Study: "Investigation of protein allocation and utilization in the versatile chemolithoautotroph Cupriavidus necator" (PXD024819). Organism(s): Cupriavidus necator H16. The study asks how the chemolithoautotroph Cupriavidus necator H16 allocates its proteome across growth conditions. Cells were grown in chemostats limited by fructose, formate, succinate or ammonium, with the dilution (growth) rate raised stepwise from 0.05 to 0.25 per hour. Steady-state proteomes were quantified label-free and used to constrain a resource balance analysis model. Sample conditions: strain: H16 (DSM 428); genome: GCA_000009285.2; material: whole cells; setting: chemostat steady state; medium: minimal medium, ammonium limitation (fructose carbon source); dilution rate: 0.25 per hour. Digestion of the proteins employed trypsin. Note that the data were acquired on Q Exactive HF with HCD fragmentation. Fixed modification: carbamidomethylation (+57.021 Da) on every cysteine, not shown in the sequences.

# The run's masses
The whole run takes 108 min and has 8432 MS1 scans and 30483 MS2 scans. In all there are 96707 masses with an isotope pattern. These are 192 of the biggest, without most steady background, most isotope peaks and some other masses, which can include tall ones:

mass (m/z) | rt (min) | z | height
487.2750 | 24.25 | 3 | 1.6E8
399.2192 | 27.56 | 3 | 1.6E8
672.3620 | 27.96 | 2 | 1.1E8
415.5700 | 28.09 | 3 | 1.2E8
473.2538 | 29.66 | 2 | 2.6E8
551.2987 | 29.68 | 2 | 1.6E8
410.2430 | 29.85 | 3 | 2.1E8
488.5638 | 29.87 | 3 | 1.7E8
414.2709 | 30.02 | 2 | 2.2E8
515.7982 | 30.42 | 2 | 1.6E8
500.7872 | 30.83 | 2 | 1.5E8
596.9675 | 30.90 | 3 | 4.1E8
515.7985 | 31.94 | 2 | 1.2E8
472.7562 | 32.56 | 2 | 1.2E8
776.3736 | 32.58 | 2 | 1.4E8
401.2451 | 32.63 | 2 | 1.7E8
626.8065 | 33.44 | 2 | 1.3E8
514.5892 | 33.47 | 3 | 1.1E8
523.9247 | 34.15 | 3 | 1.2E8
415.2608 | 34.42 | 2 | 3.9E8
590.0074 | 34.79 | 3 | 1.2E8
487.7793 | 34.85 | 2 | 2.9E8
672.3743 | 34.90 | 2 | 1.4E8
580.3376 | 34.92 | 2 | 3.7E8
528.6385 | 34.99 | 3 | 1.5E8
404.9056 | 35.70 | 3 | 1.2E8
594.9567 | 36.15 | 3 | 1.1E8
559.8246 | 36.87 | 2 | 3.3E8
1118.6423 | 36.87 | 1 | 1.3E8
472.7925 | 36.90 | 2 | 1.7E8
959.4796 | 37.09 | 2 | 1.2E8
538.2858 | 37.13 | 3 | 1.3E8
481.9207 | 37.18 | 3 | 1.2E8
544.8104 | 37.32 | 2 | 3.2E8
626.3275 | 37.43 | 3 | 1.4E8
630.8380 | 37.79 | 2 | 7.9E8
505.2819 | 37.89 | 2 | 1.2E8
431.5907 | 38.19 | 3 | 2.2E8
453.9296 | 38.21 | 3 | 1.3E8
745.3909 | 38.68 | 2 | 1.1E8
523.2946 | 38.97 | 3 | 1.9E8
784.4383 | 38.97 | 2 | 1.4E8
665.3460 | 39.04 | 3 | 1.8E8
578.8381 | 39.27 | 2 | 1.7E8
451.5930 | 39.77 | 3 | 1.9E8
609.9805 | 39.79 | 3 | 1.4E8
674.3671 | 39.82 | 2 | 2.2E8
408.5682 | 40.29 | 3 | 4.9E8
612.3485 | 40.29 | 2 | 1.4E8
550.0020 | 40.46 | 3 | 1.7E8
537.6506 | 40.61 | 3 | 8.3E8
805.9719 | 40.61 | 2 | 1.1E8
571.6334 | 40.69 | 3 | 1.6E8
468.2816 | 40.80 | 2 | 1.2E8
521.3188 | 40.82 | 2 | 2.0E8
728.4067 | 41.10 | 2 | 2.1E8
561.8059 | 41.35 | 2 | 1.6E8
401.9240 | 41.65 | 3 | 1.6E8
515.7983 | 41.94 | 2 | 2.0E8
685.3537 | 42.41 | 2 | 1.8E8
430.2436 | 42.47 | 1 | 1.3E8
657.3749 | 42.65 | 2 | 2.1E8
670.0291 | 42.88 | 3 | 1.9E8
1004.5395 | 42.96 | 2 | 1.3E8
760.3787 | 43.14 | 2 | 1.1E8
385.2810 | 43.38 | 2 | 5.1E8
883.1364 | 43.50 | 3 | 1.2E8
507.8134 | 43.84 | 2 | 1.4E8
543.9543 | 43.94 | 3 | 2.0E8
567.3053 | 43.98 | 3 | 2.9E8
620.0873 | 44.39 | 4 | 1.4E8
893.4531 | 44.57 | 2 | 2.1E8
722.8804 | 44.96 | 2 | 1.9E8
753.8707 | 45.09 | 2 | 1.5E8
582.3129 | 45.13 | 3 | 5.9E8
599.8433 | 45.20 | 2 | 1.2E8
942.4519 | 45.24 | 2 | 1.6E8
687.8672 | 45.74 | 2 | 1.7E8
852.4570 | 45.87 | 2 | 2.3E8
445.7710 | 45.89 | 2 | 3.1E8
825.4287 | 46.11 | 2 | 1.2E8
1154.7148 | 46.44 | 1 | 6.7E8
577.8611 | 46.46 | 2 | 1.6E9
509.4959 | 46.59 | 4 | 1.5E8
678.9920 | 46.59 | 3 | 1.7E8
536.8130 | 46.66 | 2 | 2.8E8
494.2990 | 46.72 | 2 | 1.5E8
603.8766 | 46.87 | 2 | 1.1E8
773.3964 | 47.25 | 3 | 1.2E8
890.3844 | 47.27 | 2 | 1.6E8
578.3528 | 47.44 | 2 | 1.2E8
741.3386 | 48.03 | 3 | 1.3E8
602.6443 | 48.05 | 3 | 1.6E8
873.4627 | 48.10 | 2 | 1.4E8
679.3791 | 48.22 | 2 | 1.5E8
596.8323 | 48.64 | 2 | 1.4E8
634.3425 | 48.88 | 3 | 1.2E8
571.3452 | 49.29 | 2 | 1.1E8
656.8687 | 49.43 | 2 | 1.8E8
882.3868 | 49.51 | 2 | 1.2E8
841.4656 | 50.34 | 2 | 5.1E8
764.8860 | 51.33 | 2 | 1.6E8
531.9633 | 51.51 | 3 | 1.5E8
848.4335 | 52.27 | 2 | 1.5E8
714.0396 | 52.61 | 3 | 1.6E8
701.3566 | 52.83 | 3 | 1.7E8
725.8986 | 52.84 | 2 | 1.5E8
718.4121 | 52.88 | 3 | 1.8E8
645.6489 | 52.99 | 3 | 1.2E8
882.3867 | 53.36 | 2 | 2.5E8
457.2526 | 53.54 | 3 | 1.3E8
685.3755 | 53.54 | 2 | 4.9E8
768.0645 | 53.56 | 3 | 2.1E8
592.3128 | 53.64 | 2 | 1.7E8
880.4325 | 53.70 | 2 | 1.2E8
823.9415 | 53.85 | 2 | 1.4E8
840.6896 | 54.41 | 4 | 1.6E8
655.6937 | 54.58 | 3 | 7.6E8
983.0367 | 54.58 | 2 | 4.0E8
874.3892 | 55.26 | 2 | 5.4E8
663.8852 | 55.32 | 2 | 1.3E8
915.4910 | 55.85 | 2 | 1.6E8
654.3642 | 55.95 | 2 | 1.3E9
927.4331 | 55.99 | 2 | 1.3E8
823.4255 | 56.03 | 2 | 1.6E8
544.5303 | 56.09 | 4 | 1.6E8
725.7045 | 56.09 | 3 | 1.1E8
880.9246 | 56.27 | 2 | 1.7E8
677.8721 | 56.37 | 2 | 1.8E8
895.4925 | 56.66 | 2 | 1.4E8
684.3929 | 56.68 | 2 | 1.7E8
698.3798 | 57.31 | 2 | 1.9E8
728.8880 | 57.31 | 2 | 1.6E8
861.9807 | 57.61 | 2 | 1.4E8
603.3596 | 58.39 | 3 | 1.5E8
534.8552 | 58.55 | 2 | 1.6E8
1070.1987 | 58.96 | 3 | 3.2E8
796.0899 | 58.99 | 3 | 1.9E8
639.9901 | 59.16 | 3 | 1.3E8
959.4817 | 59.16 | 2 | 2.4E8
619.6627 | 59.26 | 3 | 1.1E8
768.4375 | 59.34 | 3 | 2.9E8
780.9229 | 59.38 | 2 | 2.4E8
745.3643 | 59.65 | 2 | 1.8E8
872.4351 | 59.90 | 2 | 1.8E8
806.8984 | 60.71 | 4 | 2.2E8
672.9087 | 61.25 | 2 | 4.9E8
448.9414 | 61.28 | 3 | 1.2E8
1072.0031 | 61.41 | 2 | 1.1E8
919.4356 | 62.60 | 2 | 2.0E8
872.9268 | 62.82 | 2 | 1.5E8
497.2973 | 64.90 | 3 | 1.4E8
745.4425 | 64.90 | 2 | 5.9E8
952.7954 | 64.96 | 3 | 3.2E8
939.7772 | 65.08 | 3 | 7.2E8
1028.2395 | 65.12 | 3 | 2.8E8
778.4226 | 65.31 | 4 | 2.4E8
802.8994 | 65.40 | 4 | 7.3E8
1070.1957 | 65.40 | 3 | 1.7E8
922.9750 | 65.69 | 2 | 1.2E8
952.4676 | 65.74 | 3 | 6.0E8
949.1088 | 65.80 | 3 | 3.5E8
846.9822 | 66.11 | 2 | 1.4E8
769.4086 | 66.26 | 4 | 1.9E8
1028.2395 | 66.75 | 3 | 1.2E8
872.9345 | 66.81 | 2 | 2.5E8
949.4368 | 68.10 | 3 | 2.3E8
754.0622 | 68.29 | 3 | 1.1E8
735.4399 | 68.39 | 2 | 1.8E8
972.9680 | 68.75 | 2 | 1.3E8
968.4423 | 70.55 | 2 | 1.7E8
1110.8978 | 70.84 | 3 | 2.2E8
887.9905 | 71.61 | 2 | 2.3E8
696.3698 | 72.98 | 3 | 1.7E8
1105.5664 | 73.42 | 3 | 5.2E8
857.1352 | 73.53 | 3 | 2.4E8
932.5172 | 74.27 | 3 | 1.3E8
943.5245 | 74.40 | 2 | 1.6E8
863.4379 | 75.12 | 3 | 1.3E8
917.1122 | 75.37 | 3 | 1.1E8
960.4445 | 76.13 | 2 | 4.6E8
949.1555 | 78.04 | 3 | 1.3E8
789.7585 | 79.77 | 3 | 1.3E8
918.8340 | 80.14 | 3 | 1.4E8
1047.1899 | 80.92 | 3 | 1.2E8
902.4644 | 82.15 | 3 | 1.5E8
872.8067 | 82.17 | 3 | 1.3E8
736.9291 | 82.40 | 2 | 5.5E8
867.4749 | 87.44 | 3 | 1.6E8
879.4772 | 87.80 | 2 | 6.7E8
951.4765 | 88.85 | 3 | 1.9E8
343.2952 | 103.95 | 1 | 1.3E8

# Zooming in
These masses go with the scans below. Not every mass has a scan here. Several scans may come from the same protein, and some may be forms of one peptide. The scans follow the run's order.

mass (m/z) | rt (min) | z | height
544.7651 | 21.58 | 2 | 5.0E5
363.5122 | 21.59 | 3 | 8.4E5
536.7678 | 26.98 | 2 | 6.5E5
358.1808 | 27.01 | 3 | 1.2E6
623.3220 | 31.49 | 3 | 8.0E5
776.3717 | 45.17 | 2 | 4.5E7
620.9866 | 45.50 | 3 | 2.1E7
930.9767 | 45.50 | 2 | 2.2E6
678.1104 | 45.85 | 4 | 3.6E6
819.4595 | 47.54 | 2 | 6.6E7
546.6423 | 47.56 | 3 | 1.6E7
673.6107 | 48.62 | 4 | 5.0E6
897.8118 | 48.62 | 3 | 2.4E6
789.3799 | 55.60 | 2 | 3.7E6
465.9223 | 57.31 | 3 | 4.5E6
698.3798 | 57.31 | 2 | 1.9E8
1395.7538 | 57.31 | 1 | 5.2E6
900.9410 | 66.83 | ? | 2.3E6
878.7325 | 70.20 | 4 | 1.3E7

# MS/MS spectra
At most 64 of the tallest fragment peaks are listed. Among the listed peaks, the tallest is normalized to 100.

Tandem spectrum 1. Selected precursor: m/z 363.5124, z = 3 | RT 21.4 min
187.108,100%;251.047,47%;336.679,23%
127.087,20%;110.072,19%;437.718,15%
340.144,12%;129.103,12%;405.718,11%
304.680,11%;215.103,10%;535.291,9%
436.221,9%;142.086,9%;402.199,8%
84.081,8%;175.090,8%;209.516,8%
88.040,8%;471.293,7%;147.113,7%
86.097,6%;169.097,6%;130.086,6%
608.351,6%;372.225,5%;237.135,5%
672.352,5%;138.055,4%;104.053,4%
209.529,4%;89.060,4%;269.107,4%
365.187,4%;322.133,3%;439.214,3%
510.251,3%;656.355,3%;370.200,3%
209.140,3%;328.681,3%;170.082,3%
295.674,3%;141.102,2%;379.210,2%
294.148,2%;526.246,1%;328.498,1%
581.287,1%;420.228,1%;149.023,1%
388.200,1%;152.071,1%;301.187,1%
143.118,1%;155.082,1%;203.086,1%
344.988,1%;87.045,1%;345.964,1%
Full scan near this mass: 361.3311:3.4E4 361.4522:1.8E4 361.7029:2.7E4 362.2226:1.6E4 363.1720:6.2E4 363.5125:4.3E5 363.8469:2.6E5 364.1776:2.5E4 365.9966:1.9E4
Annotation:
ion	m/z
immonium K-NH3	84.081
a1	88.040
immonium M	104.053
immonium H	110.072
y1-H2O	129.103
y1-NH3	130.086
y1	147.113
int. AM-CO	175.090
a2	187.108
int. AM	203.086
int. HV-CO	209.140
b2	215.103
int. HV	237.135
int. MH	269.107
y2	294.148
y3-CH4SO	301.187
y6-CH4SO 2+	304.680
y6 2+	336.679
int. AMH	340.144
y3	365.187
y7-CH4SO 2+	370.200
y4-CH4SO	372.225
int. HVAA	379.210
y7 2+	402.199
y8-CH4SO 2+	405.718
y4	436.221
y8 2+	437.718
int. VAMH	439.214
y5-CH4SO	471.293
y5	535.291
y6-CH4SO	608.351
y6	672.352
Leading candidate: DVAMHVAAM[+15.9949]K
P(correct): 99%
Source protein: Elongation factor Ts (tsf, Q0KA17)

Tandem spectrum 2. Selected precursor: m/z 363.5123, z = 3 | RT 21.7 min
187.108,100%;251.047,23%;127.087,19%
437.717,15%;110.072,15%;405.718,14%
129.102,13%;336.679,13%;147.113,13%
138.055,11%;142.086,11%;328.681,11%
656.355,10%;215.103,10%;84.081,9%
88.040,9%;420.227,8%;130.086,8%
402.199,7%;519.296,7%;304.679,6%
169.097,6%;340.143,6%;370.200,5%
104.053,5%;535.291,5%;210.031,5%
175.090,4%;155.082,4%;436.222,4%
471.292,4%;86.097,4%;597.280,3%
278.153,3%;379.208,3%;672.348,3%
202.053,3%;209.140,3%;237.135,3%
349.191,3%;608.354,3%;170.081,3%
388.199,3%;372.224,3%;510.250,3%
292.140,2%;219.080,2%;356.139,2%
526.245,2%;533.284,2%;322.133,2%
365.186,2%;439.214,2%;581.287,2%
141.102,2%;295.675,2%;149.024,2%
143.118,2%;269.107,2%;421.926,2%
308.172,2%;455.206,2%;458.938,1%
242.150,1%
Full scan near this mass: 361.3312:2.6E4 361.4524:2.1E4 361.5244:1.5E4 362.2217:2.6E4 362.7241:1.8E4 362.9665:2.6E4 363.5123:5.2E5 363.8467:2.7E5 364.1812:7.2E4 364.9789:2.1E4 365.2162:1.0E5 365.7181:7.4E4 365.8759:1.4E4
Same precursor as scan 1 and at about the same time. A modification may sit on another residue here, which would move the fragments between the two sites. Shared peaks include scan 1's b2, y1, y7 2+ and y8 2+.
Annotation:
ion	m/z
immonium K-NH3	84.081
a1	88.040
immonium M	104.053
immonium H	110.072
y1-H2O	129.102
y1-NH3	130.086
y1	147.113
a2	187.108
int. HV-CO	209.140
b2	215.103
int. AM[+15.9949]	219.080
int. HV	237.135
int. VAA	242.150
y2	278.153
int. HVA	308.172
y6 2+	328.681
y3	349.191
int. AM[+15.9949]H	356.139
y7-CH4SO 2+	370.200
int. HVAA	379.208
y7 2+	402.199
y8-CH4SO 2+	405.718
y4	420.227
y8 2+	437.717
int. VAM[+15.9949]H	455.206
y5	519.296
y6	656.355
Leading candidate: DVAM[+15.9949]HVAAMK
P(correct): 95%
Source protein: Elongation factor Ts (tsf, Q0KA17)

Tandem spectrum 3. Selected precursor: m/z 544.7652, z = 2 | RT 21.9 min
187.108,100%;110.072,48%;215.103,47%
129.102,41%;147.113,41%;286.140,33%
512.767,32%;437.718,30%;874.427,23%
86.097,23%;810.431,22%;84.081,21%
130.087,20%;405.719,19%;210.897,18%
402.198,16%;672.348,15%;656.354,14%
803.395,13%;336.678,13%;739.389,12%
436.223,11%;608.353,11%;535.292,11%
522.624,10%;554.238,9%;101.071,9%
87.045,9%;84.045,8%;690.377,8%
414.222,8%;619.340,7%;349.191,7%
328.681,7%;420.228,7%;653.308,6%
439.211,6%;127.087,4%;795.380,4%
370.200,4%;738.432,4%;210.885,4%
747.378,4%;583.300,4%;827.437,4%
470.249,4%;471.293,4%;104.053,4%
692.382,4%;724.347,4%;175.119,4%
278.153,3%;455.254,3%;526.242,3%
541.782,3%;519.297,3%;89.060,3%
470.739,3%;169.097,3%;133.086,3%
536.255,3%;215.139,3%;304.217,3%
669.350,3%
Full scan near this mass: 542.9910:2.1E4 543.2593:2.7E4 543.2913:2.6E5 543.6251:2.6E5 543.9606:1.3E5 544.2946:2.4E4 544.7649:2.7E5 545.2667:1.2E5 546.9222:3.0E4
Same neutral mass as scan 1, at another charge. Recurring here: scan 1's b2, y1, y4, y5, y6, y6 2+, y7 2+ and y8 2+.
Annotation:
ion	m/z
immonium K-NH3	84.081
immonium M	104.053
immonium H	110.072
y1-H2O	129.102
y1-NH3	130.087
y1	147.113
a2	187.108
b2	215.103
b3	286.140
y6 2+	336.678
y7-CH4SO 2+	370.200
y7 2+	402.198
y8-CH4SO 2+	405.719
y4	436.223
y8 2+	437.718
int. VAMH	439.211
y5-CH4SO	471.293
prec-CH4SO 2+	512.767
a5	526.242
y5	535.292
prec-NH3 2+	536.255
b5	554.238
y6-CH4SO	608.353
b6	653.308
y6	672.348
b7	724.347
y7-CH4SO	739.389
b8	795.380
y7	803.395
y8-CH4SO	810.431
y8	874.427
Leading candidate: DVAMHVAAM[+15.9949]K
P(correct): 99%
Source protein: Elongation factor Ts (tsf, Q0KA17)

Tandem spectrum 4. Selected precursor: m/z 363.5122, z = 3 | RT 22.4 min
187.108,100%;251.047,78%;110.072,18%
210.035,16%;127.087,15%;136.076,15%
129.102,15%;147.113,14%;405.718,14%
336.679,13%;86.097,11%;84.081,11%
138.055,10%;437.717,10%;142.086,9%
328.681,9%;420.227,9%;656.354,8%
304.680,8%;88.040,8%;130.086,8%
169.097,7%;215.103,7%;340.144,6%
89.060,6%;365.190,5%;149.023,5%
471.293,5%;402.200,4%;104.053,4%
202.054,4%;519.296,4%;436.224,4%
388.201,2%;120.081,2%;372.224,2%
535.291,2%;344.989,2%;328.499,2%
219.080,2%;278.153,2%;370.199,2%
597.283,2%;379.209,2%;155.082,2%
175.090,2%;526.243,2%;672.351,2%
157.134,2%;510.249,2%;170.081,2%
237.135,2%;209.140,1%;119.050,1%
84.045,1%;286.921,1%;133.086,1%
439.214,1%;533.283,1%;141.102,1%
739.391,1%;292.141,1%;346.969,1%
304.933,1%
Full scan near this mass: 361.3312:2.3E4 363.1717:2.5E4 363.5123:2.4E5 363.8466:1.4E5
The same precursor as scan 2. The peaks in common include that scan's y1, y2, y4, y5, y6, y6 2+, y7 2+ and y8 2+.
Annotation:
ion	m/z
immonium K-NH3	84.081
a1	88.040
immonium M	104.053
immonium H	110.072
y1-H2O	129.102
y1-NH3	130.086
y1	147.113
a2	187.108
int. HV-CO	209.140
b2	215.103
int. AM[+15.9949]	219.080
int. HV	237.135
y2	278.153
y6 2+	328.681
y7-CH4SO 2+	370.199
int. HVAA	379.209
y7 2+	402.200
y8-CH4SO 2+	405.718
y4	420.227
y8 2+	437.717
y5	519.296
y6	656.354
y7-CH4SO	739.391
Leading candidate: DVAM[+15.9949]HVAAMK
P(correct): 90%
Other candidates: DVAMHVAAM[+15.9949]K, probability 10%
Source protein: Elongation factor Ts (tsf, Q0KA17)

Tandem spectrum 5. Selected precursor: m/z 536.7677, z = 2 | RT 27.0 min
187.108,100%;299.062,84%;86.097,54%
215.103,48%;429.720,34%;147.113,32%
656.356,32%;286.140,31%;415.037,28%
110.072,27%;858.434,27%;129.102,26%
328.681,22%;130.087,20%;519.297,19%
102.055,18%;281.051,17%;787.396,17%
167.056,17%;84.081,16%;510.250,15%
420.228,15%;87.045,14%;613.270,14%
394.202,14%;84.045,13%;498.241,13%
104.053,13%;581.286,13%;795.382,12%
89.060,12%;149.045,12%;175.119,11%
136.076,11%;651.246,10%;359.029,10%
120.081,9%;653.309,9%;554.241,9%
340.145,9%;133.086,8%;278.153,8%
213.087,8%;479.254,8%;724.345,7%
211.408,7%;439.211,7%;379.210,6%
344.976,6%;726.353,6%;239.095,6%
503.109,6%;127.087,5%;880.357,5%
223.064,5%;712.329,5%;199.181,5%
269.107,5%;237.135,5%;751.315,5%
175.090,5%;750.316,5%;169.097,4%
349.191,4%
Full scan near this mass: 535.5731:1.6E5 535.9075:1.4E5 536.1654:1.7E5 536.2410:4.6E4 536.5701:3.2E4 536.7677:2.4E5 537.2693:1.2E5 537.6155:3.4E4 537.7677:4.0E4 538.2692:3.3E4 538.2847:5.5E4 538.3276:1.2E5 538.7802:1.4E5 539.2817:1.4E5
Relative to scan 4, the neutral mass is about 15.99 Da lighter. The peaks in common include scan 4's b2, y1, y2, y4, y5, y6 and y6 2+. Moved by the same mass, divided by the ion's charge: scan 4's y7 2+ to 394.202, y8 2+ to 429.720.
Annotation:
ion	m/z
immonium K-NH3	84.081
immonium M	104.053
immonium H	110.072
y1-H2O	129.102
y1-NH3	130.087
y1	147.113
a2	187.108
b2	215.103
int. HV	237.135
int. MH	269.107
y2	278.153
b3	286.140
y6 2+	328.681
int. AMH	340.145
y3	349.191
int. HVAA	379.210
y7 2+	394.202
y4	420.228
y8 2+	429.720
int. VAMH	439.211
y9 2+	479.254
y5	519.297
b5	554.241
b6	653.309
y6	656.356
b7	724.345
y7	787.396
b8	795.382
y8	858.434
Leading candidate: DVAMHVAAMK
P(correct): 99%
Source protein: Elongation factor Ts (tsf, Q0KA17)

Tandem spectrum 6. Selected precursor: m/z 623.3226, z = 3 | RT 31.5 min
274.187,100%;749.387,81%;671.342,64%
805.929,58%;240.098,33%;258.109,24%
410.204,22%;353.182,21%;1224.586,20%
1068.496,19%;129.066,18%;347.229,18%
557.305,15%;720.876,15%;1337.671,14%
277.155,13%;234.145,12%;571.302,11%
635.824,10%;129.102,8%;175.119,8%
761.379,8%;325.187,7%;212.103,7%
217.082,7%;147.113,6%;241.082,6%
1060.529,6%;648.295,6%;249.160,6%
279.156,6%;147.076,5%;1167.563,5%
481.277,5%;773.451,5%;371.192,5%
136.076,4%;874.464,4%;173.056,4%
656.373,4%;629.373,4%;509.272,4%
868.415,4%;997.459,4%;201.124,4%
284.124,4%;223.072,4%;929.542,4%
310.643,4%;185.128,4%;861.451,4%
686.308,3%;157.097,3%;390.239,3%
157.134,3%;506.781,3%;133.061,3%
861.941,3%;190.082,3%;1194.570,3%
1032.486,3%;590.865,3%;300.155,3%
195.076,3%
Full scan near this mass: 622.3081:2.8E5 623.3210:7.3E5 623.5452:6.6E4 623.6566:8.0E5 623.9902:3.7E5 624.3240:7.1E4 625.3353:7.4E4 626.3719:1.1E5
Annotation:
ion	m/z
int. GV-CO	129.102
int. GV	157.097
y1	175.119
b2-H2O	240.098
b2-NH3	241.082
b2	258.109
y2	274.187
y5 2+	279.156
int. PAD	284.124
int. VAE	300.155
b3-H2O	353.182
b3	371.192
b4-H2O	410.204
y9 2+	506.781
b5-H2O	509.272
y5	557.305
y10 2+	571.302
y11 2+	635.824
y6	656.373
y12 2+	671.342
y13 2+	720.876
y14 2+	749.387
y15 2+	805.929
y16-NH3 2+	861.451
b11-H2O	1194.570
Leading candidate: EQLGVAEERAEVPADVR
P(correct): 99%
Source protein: Molybdopterin synthase sulfur carrier subunit (moaD, Q0K9G1)

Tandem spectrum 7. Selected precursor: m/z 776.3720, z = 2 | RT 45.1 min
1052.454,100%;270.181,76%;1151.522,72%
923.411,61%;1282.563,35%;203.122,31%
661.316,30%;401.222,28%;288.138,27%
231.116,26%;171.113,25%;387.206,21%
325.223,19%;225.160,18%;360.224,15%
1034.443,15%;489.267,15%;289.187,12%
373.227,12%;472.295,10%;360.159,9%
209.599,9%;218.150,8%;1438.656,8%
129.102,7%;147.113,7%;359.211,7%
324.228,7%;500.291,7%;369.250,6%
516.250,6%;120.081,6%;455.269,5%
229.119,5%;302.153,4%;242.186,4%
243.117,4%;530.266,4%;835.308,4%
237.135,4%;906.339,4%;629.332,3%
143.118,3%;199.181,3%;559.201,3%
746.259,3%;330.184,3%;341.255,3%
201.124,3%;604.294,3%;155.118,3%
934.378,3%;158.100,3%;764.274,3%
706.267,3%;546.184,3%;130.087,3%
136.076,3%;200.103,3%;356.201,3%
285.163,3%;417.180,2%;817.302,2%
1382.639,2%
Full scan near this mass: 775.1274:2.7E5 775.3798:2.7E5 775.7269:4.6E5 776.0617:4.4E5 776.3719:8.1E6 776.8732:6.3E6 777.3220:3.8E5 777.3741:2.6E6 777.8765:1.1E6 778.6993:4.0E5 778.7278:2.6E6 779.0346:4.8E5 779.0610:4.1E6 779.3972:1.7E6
Annotation:
ion	m/z
immonium F	120.081
y1-H2O	129.102
y1-NH3	130.087
a2	143.118
y1	147.113
b2	171.113
y2-NH3	201.124
int. VM-CO	203.122
y2	218.150
int. VE	229.119
int. VM	231.116
a3	242.186
b3	270.181
int. GVM	288.138
y3	289.187
int. VMV	330.184
int. MVE	360.159
y4	360.224
a4	373.227
int. GVMV	387.206
b4	401.222
a5	472.295
y5	489.267
b5	500.291
y6	604.294
b6	629.332
y7	661.316
y9	923.411
y10-H2O	1034.443
y10	1052.454
y11	1151.522
y12	1282.563
y14	1438.656
Leading candidate: IGVMVEFDGDEAAAK
P(correct): 99%
Source protein: Elongation factor Ts (tsf, Q0KA17)

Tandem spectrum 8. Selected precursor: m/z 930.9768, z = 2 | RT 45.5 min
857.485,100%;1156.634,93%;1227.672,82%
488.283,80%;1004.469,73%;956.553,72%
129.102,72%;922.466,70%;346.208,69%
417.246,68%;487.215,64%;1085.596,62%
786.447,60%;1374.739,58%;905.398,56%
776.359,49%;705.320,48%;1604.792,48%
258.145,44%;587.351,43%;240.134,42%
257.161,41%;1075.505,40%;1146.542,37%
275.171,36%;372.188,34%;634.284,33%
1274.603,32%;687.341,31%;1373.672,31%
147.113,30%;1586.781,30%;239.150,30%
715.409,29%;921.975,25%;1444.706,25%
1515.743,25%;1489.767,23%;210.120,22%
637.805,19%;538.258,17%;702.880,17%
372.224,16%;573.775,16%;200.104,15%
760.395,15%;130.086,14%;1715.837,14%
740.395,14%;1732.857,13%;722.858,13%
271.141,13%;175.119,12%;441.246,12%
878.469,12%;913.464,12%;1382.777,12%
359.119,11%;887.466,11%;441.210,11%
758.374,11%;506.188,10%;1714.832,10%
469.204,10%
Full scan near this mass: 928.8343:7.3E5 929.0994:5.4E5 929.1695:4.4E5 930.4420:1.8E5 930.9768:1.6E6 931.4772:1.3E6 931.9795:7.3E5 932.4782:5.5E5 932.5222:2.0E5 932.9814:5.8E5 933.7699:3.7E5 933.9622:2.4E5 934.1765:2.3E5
Annotation:
ion	m/z
y1-H2O	129.102
y1-NH3	130.086
y1	147.113
int. AQ	200.104
b2-H2O	239.150
b2-NH3	240.134
b2	257.161
y2-NH3	258.145
int. AAQ	271.141
y2	275.171
y3	346.208
int. QDD	359.119
b3	372.188
y4	417.246
b4-H2O	469.204
b4	487.215
y5	488.283
int. QDDF	506.188
b10 2+	538.258
b11 2+	573.775
y6	587.351
b5	634.284
b12 2+	637.805
b13 2+	687.341
b6	705.320
y7	715.409
b14 2+	722.858
b15 2+	758.374
b7	776.359
y8	786.447
y9	857.485
b8	905.398
prec-H2O 2+	921.975
prec-NH3 2+	922.466
y10	956.553
b9	1004.469
b10	1075.505
y11	1085.596
b11	1146.542
y12	1156.634
y13	1227.672
b12	1274.603
b13	1373.672
y14	1374.739
b14	1444.706
y15	1489.767
b15	1515.743
b16	1586.781
y16	1604.792
b17	1714.832
y17-NH3	1715.837
y17	1732.857
Leading candidate: KQDDFAAEVAAQVAAAQK
P(correct): 99%
Source protein: Elongation factor Ts (tsf, Q0KA17)

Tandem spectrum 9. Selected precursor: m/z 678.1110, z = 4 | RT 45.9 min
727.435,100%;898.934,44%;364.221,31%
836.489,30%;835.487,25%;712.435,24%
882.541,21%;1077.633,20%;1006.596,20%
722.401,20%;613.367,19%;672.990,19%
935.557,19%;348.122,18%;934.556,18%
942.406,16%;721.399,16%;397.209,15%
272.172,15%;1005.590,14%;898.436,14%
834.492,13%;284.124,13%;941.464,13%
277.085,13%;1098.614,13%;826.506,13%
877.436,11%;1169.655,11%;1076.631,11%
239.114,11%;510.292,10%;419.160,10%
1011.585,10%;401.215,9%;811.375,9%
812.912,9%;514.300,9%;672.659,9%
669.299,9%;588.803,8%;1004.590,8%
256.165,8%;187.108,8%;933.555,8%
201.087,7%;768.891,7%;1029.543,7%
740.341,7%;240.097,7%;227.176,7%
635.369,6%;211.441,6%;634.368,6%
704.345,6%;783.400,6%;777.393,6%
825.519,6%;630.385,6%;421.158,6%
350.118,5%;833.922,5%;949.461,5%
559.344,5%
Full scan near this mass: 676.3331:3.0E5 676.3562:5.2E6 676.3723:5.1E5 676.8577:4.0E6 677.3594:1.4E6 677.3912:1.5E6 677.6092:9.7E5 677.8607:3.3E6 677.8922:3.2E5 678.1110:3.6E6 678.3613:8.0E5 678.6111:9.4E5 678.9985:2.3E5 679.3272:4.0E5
Annotation:
ion	m/z
a2	187.108
int. PAD	284.124
y7 2+	364.221
int. PADL	397.209
int. PADLI	510.292
y5	559.344
y6	630.385
b6	669.299
y14 2+	721.399
y7	727.435
b7	740.341
b15 2+	777.393
b8	811.375
b16 2+	812.912
y8	826.506
b17 2+	877.436
b18 2+	941.464
b9	942.406
Leading candidate: DVAM[+15.9949]HVAAMKPVSLSAEQVPADLIAK at M+2
P(correct): 90%
Source protein: Elongation factor Ts (tsf, Q0KA17)

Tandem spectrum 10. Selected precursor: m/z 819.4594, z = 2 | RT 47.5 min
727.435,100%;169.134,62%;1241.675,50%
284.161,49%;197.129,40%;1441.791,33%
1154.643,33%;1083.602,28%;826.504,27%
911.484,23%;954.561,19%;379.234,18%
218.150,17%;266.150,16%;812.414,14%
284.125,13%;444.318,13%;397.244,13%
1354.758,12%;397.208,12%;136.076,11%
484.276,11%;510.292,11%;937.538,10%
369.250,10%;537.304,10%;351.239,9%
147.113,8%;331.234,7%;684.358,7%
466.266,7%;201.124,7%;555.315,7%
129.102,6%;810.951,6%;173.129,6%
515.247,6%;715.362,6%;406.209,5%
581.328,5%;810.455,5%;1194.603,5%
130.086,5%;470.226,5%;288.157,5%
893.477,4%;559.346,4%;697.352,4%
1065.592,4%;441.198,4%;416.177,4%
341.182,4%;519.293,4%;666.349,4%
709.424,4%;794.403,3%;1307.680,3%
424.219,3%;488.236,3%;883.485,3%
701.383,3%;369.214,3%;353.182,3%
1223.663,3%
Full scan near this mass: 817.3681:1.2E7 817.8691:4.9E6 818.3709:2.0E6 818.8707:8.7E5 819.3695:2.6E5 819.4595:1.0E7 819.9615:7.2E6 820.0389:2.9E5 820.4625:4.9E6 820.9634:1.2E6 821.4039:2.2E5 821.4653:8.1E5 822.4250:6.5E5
Annotation:
ion	m/z
y1-H2O	129.102
y1-NH3	130.086
y1	147.113
a2	169.134
b2	197.129
y2-NH3	201.124
y2	218.150
b3-H2O	266.150
int. PAD	284.125
b3	284.161
int. SLS	288.157
y3	331.234
a4	369.250
b4-H2O	379.234
int. PADL	397.208
b4	397.244
int. SAEQ	416.177
y4	444.318
b5-H2O	466.266
b5	484.276
int. PADLI	510.292
b6-H2O	537.304
b6	555.315
y5	559.346
int. PADLIA	581.328
b7-H2O	666.349
b7	684.358
y7-H2O	709.424
y7	727.435
b8-H2O	794.403
prec-H2O 2+	810.455
prec-NH3 2+	810.951
b8	812.414
y8	826.504
a9	883.485
b9-H2O	893.477
b9	911.484
y9-NH3	937.538
y9	954.561
y10-H2O	1065.592
y10	1083.602
y11	1154.643
b12	1194.603
y12-H2O	1223.663
y12	1241.675
b13	1307.680
y13	1354.758
y14	1441.791
Leading candidate: PVSLSAEQVPADLIAK
P(correct): 99%
Source protein: Elongation factor Ts (tsf, Q0KA17)

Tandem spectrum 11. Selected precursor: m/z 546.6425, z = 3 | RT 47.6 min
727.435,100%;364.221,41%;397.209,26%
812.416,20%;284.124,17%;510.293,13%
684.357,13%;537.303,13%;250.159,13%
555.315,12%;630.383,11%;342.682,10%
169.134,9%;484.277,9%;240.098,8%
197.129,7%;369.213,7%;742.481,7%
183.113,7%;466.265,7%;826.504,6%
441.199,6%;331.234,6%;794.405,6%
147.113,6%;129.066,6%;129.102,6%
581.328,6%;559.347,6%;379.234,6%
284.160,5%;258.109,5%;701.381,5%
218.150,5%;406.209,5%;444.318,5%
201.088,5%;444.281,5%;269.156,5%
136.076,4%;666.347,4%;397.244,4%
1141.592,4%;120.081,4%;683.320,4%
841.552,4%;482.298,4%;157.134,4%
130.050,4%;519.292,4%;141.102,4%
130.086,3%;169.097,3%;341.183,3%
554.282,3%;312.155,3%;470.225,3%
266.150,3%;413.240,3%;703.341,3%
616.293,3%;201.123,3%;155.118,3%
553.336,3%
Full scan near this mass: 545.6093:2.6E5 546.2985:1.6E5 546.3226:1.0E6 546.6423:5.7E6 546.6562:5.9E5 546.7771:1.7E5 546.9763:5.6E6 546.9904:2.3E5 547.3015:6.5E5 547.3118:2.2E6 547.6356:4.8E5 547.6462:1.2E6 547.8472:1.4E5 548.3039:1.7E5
Same neutral mass as scan 10, at another charge and at about the same time. The peaks in common include that scan's b8, y1, y2, y3, y4, y5, y7 and y8.
Annotation:
ion	m/z
y1-H2O	129.102
y1-NH3	130.086
int. PA-CO	141.102
y1	147.113
int. PA	169.097
a2	169.134
b2	197.129
int. AE	201.088
y2-NH3	201.123
y2	218.150
int. EQ-H2O	240.098
int. EQ	258.109
b3-H2O	266.150
int. PAD	284.124
b3	284.160
y3	331.234
y7 2+	364.221
b4-H2O	379.234
int. PADL	397.209
b4	397.244
int. ADLI	413.240
y4	444.318
b5-H2O	466.265
b5	484.277
int. PADLI	510.293
b6-H2O	537.303
b6	555.315
y5	559.347
int. PADLIA	581.328
y6	630.383
b7-H2O	666.347
b7	684.357
y7	727.435
b8-H2O	794.405
b8	812.416
y8	826.504
Leading candidate: PVSLSAEQVPADLIAK
P(correct): 99%
Source protein: Elongation factor Ts (tsf, Q0KA17)

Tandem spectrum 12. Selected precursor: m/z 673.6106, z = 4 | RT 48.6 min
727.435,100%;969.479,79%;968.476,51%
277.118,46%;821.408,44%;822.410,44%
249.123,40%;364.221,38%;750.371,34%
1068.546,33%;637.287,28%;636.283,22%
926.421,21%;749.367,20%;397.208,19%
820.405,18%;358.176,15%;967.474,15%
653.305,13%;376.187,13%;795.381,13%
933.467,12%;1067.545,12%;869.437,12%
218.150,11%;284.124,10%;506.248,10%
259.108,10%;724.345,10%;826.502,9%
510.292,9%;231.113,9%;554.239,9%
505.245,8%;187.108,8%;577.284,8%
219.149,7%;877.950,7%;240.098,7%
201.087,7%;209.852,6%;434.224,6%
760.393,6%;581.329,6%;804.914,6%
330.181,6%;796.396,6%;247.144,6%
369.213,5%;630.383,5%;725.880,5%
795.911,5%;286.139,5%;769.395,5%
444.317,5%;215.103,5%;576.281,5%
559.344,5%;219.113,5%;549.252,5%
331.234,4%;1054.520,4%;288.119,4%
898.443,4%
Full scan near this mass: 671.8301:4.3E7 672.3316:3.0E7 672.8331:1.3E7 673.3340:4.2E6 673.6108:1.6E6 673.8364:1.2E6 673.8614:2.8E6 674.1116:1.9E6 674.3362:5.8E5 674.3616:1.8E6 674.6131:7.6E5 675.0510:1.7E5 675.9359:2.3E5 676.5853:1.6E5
Against scan 11, the neutral mass is about 1053.51 Da heavier. The peaks in common include scan 11's y2, y3, y4, y5, y6, y7, y7 2+ and y8.
Annotation:
ion	m/z
a2	187.108
b2	215.103
y2	218.150
int. PAD	284.124
b3	286.139
int. SAE	288.119
y3	331.234
y7 2+	364.221
int. PADL	397.208
y4	444.317
int. PADLI	510.292
b5	554.239
y5	559.344
int. PADLIA	581.329
y6	630.383
b6	653.305
b7	724.345
b14 2+	725.880
y7	727.435
b15-H2O 2+	760.393
b15 2+	769.395
b8	795.381
b16-H2O 2+	795.911
b16-NH3 2+	796.396
b16 2+	804.914
y8	826.502
b17 2+	869.437
b9	926.421
b18 2+	933.467
b10	1054.520
Leading candidate: DVAMHVAAMKPVSLSAEQVPADLIAK
P(correct): 99%
Source protein: Elongation factor Ts (tsf, Q0KA17)

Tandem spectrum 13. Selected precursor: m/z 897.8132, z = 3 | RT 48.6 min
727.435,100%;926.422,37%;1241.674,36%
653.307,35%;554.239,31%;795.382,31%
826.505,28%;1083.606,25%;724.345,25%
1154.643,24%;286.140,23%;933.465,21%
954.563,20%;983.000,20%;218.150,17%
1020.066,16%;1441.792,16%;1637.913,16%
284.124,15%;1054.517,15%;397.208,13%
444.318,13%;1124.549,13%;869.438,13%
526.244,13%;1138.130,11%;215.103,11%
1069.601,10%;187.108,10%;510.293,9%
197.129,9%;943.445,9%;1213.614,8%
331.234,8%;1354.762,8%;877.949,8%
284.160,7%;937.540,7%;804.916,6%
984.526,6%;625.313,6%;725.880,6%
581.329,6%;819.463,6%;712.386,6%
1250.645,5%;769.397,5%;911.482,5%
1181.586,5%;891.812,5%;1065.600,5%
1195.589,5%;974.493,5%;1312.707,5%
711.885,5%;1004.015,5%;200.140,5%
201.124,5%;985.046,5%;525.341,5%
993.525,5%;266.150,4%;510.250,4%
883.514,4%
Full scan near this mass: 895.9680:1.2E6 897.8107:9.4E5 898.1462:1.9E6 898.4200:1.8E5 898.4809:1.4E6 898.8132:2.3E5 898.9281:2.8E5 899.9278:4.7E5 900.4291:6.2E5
Same neutral mass as scan 12, in a different charge state and at about the same time. Shared peaks include that scan's b16 2+, b17 2+, b18 2+, y2, y3, y4, y7 and y8.
Annotation:
ion	m/z
a2	187.108
int. PV	197.129
y2-H2O	200.140
y2-NH3	201.124
b2	215.103
y2	218.150
int. PVS-H2O	266.150
int. PAD	284.124
int. PVS	284.160
b3	286.140
y3	331.234
int. PADL	397.208
y4	444.318
int. PADLI	510.293
a5	526.244
b5	554.239
int. PADLIA	581.329
a6	625.313
b6	653.307
b7	724.345
b14 2+	725.880
y7	727.435
b15 2+	769.397
b8	795.382
b16 2+	804.916
y16 2+	819.463
y8	826.505
b17 2+	869.438
y17 2+	883.514
prec-H2O 3+	891.812
b9	926.422
b18 2+	933.465
y9-NH3	937.540
y9	954.563
b19-NH3 2+	974.493
b19 2+	983.000
y20 2+	1020.066
b10	1054.517
y10-H2O	1065.600
y21 2+	1069.601
y10	1083.606
b22 2+	1124.549
y22 2+	1138.130
y11	1154.643
y12	1241.674
b12	1250.645
y13	1354.762
y14	1441.792
y16	1637.913
Leading candidate: DVAMHVAAMKPVSLSAEQVPADLIAK
P(correct): 99%
Source protein: Elongation factor Ts (tsf, Q0KA17)

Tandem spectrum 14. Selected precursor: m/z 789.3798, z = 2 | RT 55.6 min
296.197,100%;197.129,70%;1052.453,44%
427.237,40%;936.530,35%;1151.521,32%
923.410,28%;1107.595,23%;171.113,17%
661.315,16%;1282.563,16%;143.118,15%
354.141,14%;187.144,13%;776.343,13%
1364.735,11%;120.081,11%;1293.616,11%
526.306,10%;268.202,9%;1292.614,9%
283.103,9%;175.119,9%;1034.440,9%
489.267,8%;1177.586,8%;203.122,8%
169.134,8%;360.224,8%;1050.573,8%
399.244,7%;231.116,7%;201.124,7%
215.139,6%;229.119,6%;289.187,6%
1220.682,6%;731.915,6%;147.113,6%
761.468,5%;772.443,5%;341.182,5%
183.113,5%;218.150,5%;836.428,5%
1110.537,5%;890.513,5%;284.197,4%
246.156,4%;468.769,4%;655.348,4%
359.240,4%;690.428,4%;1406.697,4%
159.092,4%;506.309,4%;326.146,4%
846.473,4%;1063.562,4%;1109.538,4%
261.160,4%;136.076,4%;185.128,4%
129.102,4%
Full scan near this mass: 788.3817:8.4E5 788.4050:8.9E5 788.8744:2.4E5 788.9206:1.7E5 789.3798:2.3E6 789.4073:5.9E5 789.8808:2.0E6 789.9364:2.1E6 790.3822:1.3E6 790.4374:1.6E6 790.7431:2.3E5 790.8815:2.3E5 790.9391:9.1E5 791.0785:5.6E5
Against scan 7, the neutral mass is about 26.02 Da heavier. The peaks in common include scan 7's y3, y4, y5, y7, y9, y10, y11 and y12. Moved by the same mass: that scan's b2 to 197.129, b3 to 296.197, b4 to 427.237, b5 to 526.306, b6 to 655.348.
Annotation:
ion	m/z
immonium F	120.081
y1-H2O	129.102
y1	147.113
a2	169.134
b2	197.129
y2-NH3	201.124
int. VM-CO	203.122
y2	218.150
int. VE	229.119
int. VM	231.116
a3	268.202
y3	289.187
b3	296.197
y4	360.224
a4	399.244
b4	427.237
y5	489.267
b5	526.306
b6	655.348
y7	661.315
y8	776.343
y9	923.410
y10-H2O	1034.440
y10	1052.453
y11	1151.521
y12	1282.563
Leading candidate: [+26.0157]-IGVMVEFDGDEAAAK
P(correct): 90%
Source protein: Elongation factor Ts (tsf, Q0KA17)

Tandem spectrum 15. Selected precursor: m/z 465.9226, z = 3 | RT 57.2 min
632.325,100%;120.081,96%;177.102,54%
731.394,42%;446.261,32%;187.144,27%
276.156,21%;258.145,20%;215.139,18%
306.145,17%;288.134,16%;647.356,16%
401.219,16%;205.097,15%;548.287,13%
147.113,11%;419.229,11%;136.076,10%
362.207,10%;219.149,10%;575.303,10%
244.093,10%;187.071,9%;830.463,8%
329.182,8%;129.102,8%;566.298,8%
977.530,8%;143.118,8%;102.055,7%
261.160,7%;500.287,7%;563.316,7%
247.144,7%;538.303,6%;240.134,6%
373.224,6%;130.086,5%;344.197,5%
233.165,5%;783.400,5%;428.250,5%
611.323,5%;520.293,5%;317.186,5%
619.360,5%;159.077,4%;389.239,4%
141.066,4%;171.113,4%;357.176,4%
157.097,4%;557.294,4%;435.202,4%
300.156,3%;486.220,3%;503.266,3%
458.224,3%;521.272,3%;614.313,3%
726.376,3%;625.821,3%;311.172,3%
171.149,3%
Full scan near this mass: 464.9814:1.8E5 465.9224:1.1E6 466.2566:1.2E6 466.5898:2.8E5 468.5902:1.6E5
Annotation:
ion	m/z
immonium E	102.055
immonium F	120.081
y1-H2O	129.102
y1-NH3	130.086
int. GI-CO	143.118
y1	147.113
int. VG	157.097
int. GE-CO	159.077
int. GI	171.113
a2	177.102
int. GE	187.071
int. TL-CO	187.144
b2	205.097
int. TL	215.139
int. FV-CO	219.149
int. LF-CO	233.165
int. GEG	244.093
int. FV	247.144
y2-H2O	258.145
int. LF	261.160
y2	276.156
b3-H2O	288.134
int. EGI	300.156
b3	306.145
int. FTL-H2O	344.197
int. GEGI	357.176
int. FTL	362.207
y3	389.239
b4-H2O	401.219
b4	419.229
y4-H2O	428.250
y4	446.261
a5	538.303
b5-H2O	548.287
y5-H2O	557.294
b5	566.298
y5	575.303
y6-H2O	614.313
y6	632.325
b6-H2O	647.356
y7	731.394
y8	830.463
y9	977.530
Leading candidate: GFTLFVVGEGIEK
P(correct): 99%
Source protein: Elongation factor Ts (tsf, Q0KA17)

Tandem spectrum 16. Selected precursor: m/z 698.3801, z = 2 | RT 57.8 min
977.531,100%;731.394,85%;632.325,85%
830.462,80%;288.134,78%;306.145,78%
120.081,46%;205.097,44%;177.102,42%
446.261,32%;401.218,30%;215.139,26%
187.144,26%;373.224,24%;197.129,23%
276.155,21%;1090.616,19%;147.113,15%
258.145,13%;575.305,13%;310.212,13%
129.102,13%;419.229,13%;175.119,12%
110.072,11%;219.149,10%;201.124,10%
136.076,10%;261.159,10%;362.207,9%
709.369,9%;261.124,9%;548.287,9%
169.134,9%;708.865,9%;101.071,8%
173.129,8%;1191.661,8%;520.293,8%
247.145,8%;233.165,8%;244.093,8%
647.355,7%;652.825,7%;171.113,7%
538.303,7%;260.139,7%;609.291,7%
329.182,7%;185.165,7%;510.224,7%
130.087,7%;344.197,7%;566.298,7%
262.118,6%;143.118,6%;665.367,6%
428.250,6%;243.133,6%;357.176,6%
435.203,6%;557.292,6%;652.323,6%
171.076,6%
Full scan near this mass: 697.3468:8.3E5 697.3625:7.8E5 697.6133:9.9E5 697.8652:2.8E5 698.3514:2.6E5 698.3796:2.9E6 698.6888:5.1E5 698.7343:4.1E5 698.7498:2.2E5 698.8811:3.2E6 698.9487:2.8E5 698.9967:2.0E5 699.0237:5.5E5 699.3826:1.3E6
Same neutral mass as scan 15, at another charge. Shared peaks include scan 15's y1, y2, y4, y5, y6, y7, y8 and y9.
Annotation:
ion	m/z
immonium F	120.081
y1-H2O	129.102
y1-NH3	130.087
int. GI-CO	143.118
y1	147.113
int. GI	171.113
a2	177.102
int. TL-CO	187.144
int. TL-H2O	197.129
b2	205.097
int. TL	215.139
int. FV-CO	219.149
int. LF-CO	233.165
int. IE	243.133
int. GEG	244.093
int. FV	247.145
y2-H2O	258.145
int. LF	261.159
y2	276.155
b3-H2O	288.134
b3	306.145
int. FTL-H2O	344.197
int. GEGI	357.176
int. FTL	362.207
b4-H2O	401.218
b4	419.229
y4-H2O	428.250
y4	446.261
a5	538.303
b5-H2O	548.287
y5-H2O	557.292
b5	566.298
y5	575.305
y6	632.325
b6-H2O	647.355
b6	665.367
y7	731.394
y8	830.462
y9	977.531
y10	1090.616
y11	1191.661
Leading candidate: GFTLFVVGEGIEK
P(correct): 99%
Source protein: Elongation factor Ts (tsf, Q0KA17)

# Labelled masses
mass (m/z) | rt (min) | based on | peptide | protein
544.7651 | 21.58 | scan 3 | DVAMHVAAM[+15.9949]K | tsf
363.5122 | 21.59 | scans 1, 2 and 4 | DVAMHVAAM[+15.9949]K | tsf
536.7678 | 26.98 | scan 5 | DVAMHVAAMK | tsf
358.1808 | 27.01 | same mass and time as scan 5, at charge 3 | DVAMHVAAMK | tsf
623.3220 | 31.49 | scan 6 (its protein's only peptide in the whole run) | EQLGVAEERAEVPADVR | moaD (rests on one peptide)
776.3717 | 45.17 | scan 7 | IGVMVEFDGDEAAAK | tsf
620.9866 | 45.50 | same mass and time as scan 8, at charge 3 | KQDDFAAEVAAQVAAAQK | tsf
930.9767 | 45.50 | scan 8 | KQDDFAAEVAAQVAAAQK | tsf
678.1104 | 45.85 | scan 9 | DVAM[+15.9949]HVAAMKPVSLSAEQVPADLIAK at M+2 | tsf
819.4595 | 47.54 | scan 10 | PVSLSAEQVPADLIAK | tsf
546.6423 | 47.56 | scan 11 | PVSLSAEQVPADLIAK | tsf
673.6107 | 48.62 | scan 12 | DVAMHVAAMKPVSLSAEQVPADLIAK | tsf
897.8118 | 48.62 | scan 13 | DVAMHVAAMKPVSLSAEQVPADLIAK | tsf
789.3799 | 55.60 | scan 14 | [+26.0157]-IGVMVEFDGDEAAAK | tsf
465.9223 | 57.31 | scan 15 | GFTLFVVGEGIEK | tsf
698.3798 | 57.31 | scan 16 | GFTLFVVGEGIEK | tsf
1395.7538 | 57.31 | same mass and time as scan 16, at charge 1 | GFTLFVVGEGIEK | tsf
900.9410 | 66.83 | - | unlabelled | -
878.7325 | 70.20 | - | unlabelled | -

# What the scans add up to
- Scans 1, 2, 3, 4, 5, 7, 8, 9, 10, 11, 12, 13, 14, 15 and 16: 6 peptides of Elongation factor Ts (tsf, Q0KA17). These scans cover residues 159-199 and 261-291 of its 292 residues.